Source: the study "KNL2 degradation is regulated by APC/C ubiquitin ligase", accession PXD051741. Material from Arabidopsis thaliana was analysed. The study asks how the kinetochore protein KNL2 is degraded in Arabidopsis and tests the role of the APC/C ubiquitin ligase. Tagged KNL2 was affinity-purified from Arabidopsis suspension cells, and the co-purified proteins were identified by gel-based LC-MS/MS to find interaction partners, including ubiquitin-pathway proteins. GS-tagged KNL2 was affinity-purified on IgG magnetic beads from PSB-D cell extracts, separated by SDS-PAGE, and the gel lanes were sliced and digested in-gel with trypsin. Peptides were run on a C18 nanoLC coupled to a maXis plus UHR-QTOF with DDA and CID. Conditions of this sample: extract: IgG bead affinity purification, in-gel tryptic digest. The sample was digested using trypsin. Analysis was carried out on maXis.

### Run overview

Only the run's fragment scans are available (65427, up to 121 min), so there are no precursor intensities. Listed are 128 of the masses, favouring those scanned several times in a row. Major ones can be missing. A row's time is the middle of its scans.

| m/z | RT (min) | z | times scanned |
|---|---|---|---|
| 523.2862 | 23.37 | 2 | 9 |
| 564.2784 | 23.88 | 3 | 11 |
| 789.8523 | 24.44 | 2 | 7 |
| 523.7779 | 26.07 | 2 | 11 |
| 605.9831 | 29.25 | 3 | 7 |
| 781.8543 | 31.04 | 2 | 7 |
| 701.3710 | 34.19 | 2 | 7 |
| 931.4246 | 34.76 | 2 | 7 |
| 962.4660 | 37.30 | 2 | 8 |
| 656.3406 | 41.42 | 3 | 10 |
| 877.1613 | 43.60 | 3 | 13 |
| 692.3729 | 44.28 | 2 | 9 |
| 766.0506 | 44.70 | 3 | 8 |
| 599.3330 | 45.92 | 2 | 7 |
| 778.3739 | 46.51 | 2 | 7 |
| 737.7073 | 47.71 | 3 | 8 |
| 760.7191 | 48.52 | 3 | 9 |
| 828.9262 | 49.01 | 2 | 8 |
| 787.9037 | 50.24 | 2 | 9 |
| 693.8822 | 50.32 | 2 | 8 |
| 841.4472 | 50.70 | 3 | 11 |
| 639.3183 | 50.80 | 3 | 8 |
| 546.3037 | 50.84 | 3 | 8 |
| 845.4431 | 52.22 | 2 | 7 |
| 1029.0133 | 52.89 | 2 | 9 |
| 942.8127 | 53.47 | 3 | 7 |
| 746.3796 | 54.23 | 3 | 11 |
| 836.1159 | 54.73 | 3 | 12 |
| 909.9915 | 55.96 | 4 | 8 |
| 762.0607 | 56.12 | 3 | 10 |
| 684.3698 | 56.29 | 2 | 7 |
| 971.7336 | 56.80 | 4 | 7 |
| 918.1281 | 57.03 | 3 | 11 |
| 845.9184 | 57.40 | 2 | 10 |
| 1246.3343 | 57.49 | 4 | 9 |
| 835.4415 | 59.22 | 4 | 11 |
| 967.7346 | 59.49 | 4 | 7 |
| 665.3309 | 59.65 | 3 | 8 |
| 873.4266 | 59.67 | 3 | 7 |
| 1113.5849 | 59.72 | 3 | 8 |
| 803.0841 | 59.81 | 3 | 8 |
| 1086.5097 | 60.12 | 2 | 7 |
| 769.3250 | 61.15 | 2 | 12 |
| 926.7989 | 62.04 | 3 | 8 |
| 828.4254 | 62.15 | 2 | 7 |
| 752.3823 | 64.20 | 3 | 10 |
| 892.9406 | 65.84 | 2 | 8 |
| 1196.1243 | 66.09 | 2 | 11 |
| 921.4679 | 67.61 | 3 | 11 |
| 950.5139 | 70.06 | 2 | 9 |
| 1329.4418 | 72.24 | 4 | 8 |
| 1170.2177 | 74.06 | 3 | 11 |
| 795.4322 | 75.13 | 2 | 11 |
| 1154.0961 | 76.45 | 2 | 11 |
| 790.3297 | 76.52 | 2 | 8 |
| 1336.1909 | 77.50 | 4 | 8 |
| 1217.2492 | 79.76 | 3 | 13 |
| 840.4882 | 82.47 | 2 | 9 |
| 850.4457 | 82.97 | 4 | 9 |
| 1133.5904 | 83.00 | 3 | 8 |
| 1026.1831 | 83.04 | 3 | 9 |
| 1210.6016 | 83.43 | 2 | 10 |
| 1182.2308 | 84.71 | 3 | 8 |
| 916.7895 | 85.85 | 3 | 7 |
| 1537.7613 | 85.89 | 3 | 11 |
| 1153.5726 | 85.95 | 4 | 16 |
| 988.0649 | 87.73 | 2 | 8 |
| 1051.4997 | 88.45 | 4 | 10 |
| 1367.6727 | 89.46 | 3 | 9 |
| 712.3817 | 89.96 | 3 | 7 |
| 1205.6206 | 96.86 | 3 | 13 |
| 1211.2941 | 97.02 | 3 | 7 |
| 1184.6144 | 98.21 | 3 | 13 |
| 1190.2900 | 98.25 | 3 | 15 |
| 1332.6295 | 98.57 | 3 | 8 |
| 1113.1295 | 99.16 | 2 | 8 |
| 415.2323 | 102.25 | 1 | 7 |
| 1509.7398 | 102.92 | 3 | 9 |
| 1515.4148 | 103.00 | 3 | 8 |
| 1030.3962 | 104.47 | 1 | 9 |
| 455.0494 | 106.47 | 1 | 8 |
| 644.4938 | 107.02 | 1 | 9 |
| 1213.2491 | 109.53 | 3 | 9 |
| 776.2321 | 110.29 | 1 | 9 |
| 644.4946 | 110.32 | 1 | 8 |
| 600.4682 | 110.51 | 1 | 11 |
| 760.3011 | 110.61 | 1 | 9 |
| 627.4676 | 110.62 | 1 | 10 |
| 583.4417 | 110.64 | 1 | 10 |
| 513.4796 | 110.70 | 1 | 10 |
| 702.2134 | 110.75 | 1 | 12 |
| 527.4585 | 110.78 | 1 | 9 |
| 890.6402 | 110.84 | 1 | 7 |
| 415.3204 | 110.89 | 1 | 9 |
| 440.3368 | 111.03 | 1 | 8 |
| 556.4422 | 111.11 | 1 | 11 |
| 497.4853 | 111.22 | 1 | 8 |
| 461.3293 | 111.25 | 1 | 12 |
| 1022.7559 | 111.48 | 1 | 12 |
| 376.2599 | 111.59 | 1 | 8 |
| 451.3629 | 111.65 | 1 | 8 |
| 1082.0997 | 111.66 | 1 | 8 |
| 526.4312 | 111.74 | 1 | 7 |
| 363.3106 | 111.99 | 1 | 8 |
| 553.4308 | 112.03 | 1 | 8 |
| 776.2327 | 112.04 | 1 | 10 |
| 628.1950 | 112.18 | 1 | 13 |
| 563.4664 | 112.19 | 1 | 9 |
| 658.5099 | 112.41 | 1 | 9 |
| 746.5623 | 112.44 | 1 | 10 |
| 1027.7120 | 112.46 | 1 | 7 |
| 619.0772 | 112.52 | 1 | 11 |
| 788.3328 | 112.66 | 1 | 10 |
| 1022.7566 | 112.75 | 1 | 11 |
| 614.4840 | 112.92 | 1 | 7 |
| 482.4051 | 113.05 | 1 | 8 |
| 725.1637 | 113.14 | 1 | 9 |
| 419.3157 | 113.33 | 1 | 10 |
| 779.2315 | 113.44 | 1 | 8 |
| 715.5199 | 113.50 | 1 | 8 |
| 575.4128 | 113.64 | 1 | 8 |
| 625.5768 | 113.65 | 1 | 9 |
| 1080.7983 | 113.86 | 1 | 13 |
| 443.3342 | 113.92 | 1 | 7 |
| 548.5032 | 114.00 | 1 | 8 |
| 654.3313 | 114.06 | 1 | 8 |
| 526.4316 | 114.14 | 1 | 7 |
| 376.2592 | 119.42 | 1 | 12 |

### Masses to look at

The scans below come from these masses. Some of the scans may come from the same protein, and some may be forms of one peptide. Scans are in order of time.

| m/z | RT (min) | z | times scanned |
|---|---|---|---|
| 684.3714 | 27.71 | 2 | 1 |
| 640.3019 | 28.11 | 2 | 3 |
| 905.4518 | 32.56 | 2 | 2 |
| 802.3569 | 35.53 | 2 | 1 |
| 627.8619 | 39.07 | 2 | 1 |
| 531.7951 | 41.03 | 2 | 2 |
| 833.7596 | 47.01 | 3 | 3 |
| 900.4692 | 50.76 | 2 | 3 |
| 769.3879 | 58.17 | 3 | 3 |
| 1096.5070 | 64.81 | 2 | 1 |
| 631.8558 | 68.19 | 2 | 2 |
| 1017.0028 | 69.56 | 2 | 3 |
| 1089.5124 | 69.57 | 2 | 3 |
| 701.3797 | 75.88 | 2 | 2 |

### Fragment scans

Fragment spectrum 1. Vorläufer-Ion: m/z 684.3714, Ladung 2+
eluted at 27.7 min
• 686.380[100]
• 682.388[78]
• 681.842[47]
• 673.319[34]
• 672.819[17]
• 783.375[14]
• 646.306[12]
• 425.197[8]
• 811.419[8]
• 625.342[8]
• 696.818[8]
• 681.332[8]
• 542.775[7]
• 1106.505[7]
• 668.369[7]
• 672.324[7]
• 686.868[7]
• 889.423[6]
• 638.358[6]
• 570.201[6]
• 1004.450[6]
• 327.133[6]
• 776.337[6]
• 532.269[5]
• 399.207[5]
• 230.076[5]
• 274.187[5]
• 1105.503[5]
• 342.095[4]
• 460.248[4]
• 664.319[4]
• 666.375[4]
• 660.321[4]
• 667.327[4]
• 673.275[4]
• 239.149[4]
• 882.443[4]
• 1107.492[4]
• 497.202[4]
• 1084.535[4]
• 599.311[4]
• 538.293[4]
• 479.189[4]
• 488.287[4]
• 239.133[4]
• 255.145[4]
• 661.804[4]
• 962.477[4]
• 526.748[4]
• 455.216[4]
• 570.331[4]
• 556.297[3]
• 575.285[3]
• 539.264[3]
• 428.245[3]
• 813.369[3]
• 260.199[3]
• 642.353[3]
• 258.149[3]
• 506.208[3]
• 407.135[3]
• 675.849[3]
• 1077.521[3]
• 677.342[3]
Assignments:
274.187	y2
460.248	y4
575.285	y5
646.306	y6
783.375	y7
882.443	y8
1084.535	y10
542.775	y10^2
599.311	y11^2
675.849	p-NH3^2
Proposed sequence: GIITTVHADGEVR
Confidence: 0.90
Source protein: E3 ubiquitin-protein ligase KEG (KEG, Q9FY48)

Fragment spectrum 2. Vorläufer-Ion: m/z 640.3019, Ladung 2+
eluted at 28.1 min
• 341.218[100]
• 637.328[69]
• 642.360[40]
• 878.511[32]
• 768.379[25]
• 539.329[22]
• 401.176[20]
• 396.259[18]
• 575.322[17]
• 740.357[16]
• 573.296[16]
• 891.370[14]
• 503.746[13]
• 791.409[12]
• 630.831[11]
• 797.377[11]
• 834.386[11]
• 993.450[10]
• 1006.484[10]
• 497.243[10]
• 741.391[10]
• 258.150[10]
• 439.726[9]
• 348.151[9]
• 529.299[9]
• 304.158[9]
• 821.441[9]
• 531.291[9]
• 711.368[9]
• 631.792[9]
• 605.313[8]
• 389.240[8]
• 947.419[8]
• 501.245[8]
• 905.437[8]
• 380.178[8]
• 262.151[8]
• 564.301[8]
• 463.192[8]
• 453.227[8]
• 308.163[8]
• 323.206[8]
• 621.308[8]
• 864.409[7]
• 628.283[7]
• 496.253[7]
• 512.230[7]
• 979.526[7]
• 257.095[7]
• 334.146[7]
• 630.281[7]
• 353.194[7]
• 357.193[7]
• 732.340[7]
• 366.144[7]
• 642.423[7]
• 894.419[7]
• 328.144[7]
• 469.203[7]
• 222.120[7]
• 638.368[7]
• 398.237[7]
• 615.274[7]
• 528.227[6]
Assignments:
389.240	y3
605.313	y5
768.379	y6
905.437	y7
453.227	y7^2
1006.484	y8
503.746	y8^2
512.230	b4
891.370	b7
631.792	p-NH3^2
Proposed sequence: WSTHYTDLEK
Confidence: 0.90
Source protein: E3 ubiquitin-protein ligase KEG (KEG, Q9FY48)

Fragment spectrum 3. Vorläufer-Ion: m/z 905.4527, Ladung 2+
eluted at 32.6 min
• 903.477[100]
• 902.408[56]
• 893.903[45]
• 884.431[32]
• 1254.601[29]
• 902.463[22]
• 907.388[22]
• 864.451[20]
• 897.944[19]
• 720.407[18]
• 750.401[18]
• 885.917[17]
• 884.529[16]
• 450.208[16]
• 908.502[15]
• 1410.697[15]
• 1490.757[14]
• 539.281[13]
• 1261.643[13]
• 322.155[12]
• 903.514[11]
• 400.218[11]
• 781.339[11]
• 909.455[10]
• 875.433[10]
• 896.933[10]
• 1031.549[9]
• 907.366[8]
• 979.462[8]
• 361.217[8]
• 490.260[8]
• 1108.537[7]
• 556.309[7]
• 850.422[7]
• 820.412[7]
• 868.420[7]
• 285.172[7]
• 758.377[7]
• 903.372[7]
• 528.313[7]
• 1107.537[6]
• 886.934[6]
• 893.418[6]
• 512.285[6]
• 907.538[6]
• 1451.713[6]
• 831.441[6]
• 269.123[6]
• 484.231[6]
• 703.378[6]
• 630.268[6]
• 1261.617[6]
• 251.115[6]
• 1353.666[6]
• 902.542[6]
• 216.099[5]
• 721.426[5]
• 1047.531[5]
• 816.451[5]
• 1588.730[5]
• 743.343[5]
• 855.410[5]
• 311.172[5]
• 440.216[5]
Assignments:
750.401	y6
864.451	y7
979.462	y8
1107.537	y9
1254.601	y10
1353.666	y11
1410.697	y12
400.218	b4
556.309	b6
703.378	b7
831.441	b8
269.123	b3-H2O
440.216	b5-NH3
539.281	b6-NH3
528.313	a6
896.933	p-NH3^2
1108.537	y9 isotope
Proposed sequence: ATNIGVFQDNPNNLHR
Confidence: 0.90
Source protein: E3 ubiquitin-protein ligase KEG (KEG, Q9FY48)

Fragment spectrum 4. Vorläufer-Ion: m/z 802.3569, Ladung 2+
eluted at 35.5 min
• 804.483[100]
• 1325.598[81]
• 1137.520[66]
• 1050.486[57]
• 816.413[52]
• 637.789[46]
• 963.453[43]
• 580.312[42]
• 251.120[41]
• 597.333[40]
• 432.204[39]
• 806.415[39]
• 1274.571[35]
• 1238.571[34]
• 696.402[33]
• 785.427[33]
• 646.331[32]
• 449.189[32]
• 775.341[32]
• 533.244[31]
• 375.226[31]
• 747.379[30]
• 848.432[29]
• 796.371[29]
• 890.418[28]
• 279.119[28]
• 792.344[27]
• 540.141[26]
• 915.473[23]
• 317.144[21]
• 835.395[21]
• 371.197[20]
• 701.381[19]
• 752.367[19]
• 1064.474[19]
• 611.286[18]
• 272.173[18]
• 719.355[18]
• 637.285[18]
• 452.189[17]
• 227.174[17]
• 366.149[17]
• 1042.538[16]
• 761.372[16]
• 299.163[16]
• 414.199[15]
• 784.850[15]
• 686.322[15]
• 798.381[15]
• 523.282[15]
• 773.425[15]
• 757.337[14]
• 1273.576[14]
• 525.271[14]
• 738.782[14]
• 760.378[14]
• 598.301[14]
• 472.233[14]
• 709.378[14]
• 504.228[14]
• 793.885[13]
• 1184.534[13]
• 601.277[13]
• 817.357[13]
Assignments:
272.173	y2
432.204	y3
533.244	y4
646.331	y5
747.379	y6
848.432	y7
963.453	y8
1050.486	y9
1137.520	y10
1238.571	y11
1325.598	y12
279.119	b2
366.149	b3
611.286	y11-NH3^2
449.189	b4-H2O
251.120	a2
Proposed sequence: MFSTSSDTTLTC(+57.02)PR
Confidence: 0.99
Source protein: E3 ubiquitin-protein ligase KEG (KEG, Q9FY48)

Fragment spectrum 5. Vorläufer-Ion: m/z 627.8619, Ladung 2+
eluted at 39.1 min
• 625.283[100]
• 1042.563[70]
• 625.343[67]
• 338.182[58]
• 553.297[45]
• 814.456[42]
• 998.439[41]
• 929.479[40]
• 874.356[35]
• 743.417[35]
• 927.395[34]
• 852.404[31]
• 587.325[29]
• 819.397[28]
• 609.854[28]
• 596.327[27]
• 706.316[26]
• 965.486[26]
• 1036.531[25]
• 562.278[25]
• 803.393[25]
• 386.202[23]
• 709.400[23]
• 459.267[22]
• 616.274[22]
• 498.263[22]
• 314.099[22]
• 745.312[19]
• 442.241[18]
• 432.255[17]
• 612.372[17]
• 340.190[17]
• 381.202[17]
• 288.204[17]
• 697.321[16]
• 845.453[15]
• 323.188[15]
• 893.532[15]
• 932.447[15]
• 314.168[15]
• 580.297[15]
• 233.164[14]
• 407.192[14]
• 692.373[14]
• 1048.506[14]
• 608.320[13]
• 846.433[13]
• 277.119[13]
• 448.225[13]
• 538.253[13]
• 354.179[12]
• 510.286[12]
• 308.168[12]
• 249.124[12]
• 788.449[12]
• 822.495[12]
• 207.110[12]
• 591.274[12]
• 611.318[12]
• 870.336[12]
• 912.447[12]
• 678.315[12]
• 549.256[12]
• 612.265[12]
Assignments:
288.204	y2
587.325	y5
743.417	y7
814.456	y8
929.479	y9
1042.563	y10
912.447	y9-NH3
Proposed sequence: VILDAGVNANIR
Confidence: 0.99
Source protein: E3 ubiquitin-protein ligase KEG (KEG, Q9FY48)

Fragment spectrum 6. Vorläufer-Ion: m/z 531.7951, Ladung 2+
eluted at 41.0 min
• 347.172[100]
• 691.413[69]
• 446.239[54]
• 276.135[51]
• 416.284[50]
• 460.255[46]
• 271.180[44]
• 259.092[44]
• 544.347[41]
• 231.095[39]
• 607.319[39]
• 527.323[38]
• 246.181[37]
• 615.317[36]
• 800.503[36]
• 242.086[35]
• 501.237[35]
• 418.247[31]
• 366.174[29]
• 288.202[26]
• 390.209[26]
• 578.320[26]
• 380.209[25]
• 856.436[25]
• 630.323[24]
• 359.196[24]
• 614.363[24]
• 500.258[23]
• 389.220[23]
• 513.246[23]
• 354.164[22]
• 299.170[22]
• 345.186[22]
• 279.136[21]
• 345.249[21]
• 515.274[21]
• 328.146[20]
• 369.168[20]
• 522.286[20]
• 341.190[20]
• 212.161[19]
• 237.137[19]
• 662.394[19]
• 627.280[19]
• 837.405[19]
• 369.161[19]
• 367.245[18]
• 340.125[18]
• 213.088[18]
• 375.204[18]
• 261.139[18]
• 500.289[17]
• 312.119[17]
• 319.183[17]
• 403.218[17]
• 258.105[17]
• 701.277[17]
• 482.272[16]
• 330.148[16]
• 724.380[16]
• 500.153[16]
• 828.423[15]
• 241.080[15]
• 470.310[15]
Assignments:
246.181	y2
345.249	y3
416.284	y4
544.347	y5
691.413	y6
259.092	b2
527.323	y5-NH3
241.080	b2-H2O
354.164	b3-H2O
501.237	b4-H2O
231.095	a2
299.170	int QAV
347.172	int FQA
389.220	int IFQ
446.239	int FQAV
460.255	int IFQA
Proposed sequence: EEIFQAVVK
Confidence: 0.99
Source protein: E3 ubiquitin-protein ligase KEG (KEG, Q9FY48)

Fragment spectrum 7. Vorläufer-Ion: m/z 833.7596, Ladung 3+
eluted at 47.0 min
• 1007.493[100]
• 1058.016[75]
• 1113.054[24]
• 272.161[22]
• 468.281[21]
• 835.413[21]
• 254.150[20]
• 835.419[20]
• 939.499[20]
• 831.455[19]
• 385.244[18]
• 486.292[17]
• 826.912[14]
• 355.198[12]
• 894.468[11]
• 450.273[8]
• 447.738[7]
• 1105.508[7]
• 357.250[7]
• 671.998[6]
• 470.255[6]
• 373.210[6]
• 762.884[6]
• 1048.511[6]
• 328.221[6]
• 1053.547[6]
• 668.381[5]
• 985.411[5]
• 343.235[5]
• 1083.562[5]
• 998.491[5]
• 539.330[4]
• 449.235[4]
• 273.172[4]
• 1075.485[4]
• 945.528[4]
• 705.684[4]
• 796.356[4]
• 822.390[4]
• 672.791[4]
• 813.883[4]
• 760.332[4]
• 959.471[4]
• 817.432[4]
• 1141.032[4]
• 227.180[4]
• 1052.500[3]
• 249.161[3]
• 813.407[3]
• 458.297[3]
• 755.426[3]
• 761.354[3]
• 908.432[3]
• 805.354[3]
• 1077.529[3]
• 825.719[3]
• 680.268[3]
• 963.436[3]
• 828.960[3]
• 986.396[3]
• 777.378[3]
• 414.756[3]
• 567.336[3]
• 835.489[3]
Assignments:
567.336	y5
668.381	y6
939.499	y9
470.255	y9^2
1053.547	y10
762.884	y14^2
826.912	y15^2
1007.493	y18^2
1058.016	y19^2
272.161	b3
385.244	b4
486.292	b5
998.491	y18-H2O^2
254.150	b3-H2O
468.281	b5-H2O
357.250	a4
458.297	a5
328.221	int IIT
Proposed sequence: ASIITPTYQWGEVNPSSTGVVHR
Confidence: 0.99
Source protein: a variant or close relative of E3 ubiquitin-protein ligase KEG (KEG, Q9FY48)

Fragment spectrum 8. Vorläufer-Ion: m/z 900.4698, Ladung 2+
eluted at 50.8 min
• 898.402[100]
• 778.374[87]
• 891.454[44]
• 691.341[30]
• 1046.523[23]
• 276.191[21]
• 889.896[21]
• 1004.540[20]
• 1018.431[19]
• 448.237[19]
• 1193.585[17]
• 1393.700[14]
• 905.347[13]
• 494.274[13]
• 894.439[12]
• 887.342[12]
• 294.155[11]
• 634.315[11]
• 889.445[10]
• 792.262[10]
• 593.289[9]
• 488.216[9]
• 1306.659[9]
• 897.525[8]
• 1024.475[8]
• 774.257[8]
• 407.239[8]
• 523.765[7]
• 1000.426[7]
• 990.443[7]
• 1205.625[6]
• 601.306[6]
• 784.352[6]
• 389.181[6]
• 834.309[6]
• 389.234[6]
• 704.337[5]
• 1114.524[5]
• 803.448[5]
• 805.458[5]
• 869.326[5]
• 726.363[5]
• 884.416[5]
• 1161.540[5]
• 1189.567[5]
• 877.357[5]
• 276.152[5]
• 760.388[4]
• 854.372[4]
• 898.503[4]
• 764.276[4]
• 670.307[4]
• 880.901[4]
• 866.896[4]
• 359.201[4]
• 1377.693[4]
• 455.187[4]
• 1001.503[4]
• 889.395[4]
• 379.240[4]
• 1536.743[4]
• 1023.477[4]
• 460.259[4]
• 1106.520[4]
Assignments:
1306.659	y11
1393.700	y12
294.155	b3
407.239	b4
494.274	b5
805.458	b8
389.234	b4-H2O
1536.743	b14-H2O
891.454	p-H2O^2
Proposed sequence: GVHLSPTIYEVGDWVK
Confidence: 0.90
Source protein: E3 ubiquitin-protein ligase KEG (KEG, Q9FY48)

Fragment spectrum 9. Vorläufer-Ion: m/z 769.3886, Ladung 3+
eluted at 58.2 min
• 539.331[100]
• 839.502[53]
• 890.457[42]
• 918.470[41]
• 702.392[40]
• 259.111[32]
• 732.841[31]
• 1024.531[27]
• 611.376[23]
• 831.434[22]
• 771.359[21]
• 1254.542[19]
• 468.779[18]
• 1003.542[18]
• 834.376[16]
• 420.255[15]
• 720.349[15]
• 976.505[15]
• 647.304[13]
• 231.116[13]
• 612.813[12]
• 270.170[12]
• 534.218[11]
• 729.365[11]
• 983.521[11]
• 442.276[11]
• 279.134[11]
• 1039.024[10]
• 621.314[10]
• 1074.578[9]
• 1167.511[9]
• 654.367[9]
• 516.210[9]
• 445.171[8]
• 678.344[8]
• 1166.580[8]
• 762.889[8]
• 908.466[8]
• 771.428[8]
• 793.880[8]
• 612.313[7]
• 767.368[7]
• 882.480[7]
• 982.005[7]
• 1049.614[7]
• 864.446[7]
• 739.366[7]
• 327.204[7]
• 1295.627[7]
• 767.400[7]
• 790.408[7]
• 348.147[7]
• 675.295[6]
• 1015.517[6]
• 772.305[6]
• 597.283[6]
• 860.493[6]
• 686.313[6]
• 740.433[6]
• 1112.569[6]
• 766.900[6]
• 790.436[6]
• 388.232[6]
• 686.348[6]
Assignments: nothing assigned
Proposed sequence: no confident match

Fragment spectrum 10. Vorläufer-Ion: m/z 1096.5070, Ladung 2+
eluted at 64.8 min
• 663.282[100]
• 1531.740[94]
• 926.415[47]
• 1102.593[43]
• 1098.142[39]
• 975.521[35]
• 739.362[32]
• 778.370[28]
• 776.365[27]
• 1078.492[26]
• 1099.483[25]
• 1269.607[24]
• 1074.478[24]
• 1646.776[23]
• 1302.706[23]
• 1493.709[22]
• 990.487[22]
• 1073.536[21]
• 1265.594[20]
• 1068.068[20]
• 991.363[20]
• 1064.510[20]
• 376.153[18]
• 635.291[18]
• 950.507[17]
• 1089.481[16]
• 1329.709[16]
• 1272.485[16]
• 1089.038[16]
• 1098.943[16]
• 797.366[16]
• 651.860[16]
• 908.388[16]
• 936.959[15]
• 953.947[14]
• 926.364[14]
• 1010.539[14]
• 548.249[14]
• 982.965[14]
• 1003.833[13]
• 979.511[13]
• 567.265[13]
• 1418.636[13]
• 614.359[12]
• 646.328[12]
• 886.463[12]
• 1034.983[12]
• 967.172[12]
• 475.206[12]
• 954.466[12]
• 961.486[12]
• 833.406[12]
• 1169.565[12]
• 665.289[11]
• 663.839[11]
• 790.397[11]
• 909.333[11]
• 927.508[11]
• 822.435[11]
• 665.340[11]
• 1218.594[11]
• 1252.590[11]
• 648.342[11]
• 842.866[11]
Assignments:
646.328	y5
1265.594	y10
1493.709	y12
797.366	b8
926.415	b9
908.388	b9-H2O
Proposed sequence: GDPADLEVEPM(+15.99)FEVGEWVR with an M+1 precursor
Confidence: 0.55
Source protein: E3 ubiquitin-protein ligase KEG (KEG, Q9FY48), if the peptide is right

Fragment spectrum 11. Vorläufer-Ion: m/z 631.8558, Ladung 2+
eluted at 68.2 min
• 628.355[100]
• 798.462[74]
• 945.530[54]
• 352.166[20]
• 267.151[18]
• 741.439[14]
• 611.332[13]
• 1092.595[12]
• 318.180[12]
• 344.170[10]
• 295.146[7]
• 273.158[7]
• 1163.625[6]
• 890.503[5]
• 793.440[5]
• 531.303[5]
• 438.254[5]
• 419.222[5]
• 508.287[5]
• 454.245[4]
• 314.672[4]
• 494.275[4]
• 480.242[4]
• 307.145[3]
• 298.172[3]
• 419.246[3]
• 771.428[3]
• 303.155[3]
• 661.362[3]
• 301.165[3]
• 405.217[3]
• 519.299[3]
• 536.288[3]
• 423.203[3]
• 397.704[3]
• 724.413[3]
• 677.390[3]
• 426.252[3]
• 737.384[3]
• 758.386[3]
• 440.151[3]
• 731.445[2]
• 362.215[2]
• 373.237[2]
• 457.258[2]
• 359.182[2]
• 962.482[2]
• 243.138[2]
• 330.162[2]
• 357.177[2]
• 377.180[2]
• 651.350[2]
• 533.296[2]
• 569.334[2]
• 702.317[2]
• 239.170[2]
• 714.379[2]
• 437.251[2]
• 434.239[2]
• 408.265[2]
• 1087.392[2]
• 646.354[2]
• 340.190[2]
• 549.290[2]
Assignments:
531.303	y4
628.355	y5
741.439	y6
798.462	y7
945.530	y8
1092.595	y9
1163.625	y10
318.180	b3
344.170	y2-NH3
457.258	y3-NH3
611.332	y5-NH3
724.413	y6-NH3
267.151	int FF-CO
295.146	int FF
352.166	int FFG
423.203	int AFFG
454.245	int PGLW
Proposed sequence: VAFFGLPGLWR
Confidence: 0.99
Source protein: E3 ubiquitin-protein ligase KEG (KEG, Q9FY48)

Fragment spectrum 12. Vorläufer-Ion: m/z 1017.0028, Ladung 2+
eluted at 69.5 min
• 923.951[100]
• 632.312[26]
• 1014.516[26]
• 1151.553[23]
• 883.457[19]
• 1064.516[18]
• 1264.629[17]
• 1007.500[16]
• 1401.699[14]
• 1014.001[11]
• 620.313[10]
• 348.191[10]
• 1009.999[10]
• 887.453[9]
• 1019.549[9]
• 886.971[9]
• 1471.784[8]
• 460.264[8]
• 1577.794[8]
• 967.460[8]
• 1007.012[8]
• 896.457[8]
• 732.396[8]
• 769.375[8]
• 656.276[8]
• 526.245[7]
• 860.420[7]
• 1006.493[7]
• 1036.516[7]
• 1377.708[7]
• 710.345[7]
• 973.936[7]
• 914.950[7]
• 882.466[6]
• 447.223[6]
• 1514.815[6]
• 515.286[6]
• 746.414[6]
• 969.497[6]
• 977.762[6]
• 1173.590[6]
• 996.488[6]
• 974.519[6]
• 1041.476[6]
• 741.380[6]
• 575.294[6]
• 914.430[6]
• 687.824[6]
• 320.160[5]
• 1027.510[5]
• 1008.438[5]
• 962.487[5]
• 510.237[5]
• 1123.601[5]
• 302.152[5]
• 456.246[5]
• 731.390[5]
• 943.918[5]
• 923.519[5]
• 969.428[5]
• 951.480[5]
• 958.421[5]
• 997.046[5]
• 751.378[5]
Assignments:
460.264	y3
575.294	y4
632.312	y5
731.390	y6
860.420	y7
1007.500	y8
1064.516	y9
1151.553	y10
1264.629	y11
1377.708	y12
1577.794	y14
923.951	y17^2
967.460	y18^2
656.276	b7
769.375	b8
882.466	b9
969.497	b10
1173.590	b12
1401.699	b14
914.950	y17-H2O^2
951.480	b10-H2O
741.380	a8
Proposed sequence: VSPGDAELLSGFEVGDWVR
Confidence: 0.99
Source protein: E3 ubiquitin-protein ligase KEG (KEG, Q9FY48)

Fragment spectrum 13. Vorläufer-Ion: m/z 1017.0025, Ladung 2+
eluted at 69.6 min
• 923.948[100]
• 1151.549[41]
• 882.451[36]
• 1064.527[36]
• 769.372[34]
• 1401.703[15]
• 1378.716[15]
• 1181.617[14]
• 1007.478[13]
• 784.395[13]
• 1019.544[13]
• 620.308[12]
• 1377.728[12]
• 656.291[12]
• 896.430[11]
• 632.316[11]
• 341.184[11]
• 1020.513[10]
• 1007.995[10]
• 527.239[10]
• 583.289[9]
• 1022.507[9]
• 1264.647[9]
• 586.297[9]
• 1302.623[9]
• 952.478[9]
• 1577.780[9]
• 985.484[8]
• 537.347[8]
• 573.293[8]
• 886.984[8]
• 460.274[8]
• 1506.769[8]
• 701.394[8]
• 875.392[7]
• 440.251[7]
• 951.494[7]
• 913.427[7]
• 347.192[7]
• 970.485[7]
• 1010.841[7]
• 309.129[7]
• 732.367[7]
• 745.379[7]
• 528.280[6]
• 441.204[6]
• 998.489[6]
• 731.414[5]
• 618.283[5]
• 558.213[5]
Same precursor as scan 12 and at about the same time. The peaks in common include that scan's y5, y8, y9, y10, y11, y12, y14 and y17^2.
Assignments:
460.274	y3
632.316	y5
1007.478	y8
1064.527	y9
1151.549	y10
1264.647	y11
1377.728	y12
1506.769	y13
1577.780	y14
923.948	y17^2
341.184	b4
527.239	b6
656.291	b7
769.372	b8
882.451	b9
1302.623	b13
1401.703	b14
745.379	y13-NH3^2
951.494	b10-H2O
1007.995	p-H2O^2
Proposed sequence: VSPGDAELLSGFEVGDWVR
Confidence: 0.99
Source protein: E3 ubiquitin-protein ligase KEG (KEG, Q9FY48)

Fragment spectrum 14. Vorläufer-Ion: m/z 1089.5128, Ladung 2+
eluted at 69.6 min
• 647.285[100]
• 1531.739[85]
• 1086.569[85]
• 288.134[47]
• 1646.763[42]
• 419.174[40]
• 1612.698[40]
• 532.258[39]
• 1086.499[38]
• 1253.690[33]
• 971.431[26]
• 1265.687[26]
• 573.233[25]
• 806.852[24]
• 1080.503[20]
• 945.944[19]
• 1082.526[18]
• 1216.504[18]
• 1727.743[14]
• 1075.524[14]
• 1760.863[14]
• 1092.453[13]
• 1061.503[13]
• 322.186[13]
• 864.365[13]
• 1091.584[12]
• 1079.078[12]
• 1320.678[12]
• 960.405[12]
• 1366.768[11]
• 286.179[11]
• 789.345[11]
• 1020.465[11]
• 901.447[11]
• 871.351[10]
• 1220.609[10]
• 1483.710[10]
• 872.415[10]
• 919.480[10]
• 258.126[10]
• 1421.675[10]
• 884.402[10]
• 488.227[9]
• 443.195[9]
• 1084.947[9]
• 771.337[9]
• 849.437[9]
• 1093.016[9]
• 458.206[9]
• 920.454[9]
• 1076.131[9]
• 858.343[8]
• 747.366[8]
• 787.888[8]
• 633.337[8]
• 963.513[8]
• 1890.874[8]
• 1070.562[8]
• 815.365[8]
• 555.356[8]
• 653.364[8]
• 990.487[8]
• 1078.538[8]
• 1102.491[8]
Assignments:
990.487	y8
1531.739	y13
1646.763	y14
1890.874	y16
945.944	y16^2
288.134	b2
419.174	b3
532.258	b4
647.285	b5
960.405	b8
872.415	y7-NH3
815.365	y14-NH3^2
1080.503	p-H2O^2
Proposed sequence: TWMLDPSEVETIEEEELK
Confidence: 0.90
Source protein: E3 ubiquitin-protein ligase KEG (KEG, Q9FY48)

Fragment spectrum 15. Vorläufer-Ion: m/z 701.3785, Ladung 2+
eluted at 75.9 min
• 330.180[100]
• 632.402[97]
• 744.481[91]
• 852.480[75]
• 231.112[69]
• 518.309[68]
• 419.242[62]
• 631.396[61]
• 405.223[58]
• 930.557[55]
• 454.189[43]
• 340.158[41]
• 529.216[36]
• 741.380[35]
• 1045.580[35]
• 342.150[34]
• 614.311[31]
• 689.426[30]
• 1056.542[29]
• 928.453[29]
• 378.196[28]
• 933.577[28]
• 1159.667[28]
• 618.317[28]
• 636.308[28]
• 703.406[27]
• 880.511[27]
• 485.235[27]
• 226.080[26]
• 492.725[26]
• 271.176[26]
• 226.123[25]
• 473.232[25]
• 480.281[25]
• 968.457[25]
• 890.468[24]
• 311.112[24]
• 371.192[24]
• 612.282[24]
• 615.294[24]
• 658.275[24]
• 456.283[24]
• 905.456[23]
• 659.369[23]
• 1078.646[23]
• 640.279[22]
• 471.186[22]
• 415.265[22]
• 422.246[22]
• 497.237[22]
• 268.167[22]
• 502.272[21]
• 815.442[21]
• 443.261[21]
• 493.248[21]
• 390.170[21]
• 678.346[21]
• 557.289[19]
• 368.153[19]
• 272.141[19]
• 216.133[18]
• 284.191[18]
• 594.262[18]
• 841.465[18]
Assignments:
419.242	y3
518.309	y4
631.396	y5
744.481	y6
930.557	y7
1045.580	y8
658.275	b5
271.176	y2-NH3
226.080	b2-H2O
454.189	b4-H2O
640.279	b5-H2O
Proposed sequence: ENLDWLIVMLR
Confidence: 0.99
Source protein: E3 ubiquitin-protein ligase KEG (KEG, Q9FY48)

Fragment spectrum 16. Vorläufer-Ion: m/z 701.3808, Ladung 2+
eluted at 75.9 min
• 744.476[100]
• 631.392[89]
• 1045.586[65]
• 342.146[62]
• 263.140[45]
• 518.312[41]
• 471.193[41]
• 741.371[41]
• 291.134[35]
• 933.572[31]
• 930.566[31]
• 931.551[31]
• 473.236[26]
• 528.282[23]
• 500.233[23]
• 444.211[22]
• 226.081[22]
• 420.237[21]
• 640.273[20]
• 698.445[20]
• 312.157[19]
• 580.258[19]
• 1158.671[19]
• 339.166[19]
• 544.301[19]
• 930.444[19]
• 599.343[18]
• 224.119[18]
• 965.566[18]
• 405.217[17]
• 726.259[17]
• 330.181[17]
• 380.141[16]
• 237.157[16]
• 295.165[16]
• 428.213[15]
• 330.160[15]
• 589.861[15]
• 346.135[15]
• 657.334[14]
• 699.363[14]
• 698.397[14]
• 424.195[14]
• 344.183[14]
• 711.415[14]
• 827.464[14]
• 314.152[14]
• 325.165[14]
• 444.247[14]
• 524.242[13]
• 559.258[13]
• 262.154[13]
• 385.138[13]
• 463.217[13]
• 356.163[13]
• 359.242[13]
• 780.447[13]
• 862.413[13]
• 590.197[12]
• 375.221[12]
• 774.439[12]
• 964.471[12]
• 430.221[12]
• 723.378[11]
The same precursor as scan 15 and at about the same time. Shared peaks include scan 15's y4, y5, y6, y7 and y8.
Assignments:
518.312	y4
631.392	y5
744.476	y6
930.566	y7
1045.586	y8
1158.671	y9
226.081	b2-H2O
339.166	b3-H2O
640.273	b5-H2O
528.282	int LDWL
Proposed sequence: ENLDWLIVMLR
Confidence: 0.99
Source protein: E3 ubiquitin-protein ligase KEG (KEG, Q9FY48)

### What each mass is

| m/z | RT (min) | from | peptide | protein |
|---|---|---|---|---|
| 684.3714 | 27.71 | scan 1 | GIITTVHADGEVR | KEG |
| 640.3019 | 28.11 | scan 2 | WSTHYTDLEK | KEG |
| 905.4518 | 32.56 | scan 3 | ATNIGVFQDNPNNLHR | KEG |
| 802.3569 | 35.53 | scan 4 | MFSTSSDTTLTC(+57.02)PR | KEG |
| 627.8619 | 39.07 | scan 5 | VILDAGVNANIR | KEG |
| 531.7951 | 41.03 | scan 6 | EEIFQAVVK | KEG |
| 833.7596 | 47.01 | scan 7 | ASIITPTYQWGEVNPSSTGVVHR | a variant or close relative of KEG |
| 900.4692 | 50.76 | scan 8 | GVHLSPTIYEVGDWVK | KEG |
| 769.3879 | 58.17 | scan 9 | unlabelled | - |
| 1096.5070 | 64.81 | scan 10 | GDPADLEVEPM(+15.99)FEVGEWVR with an M+1 precursor (uncertain) | KEG, if the peptide is right |
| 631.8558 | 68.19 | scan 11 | VAFFGLPGLWR | KEG |
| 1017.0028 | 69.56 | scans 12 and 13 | VSPGDAELLSGFEVGDWVR | KEG |
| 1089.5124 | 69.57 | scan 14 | TWMLDPSEVETIEEEELK | KEG |
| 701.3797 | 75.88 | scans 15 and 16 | ENLDWLIVMLR | KEG |

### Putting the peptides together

- Scans 1, 2, 3, 4, 5, 6, 7, 8, 11, 12, 13, 14, 15 and 16: 12 peptides of E3 ubiquitin-protein ligase KEG (KEG, Q9FY48) or of its close relatives. Scan 10 may belong here too.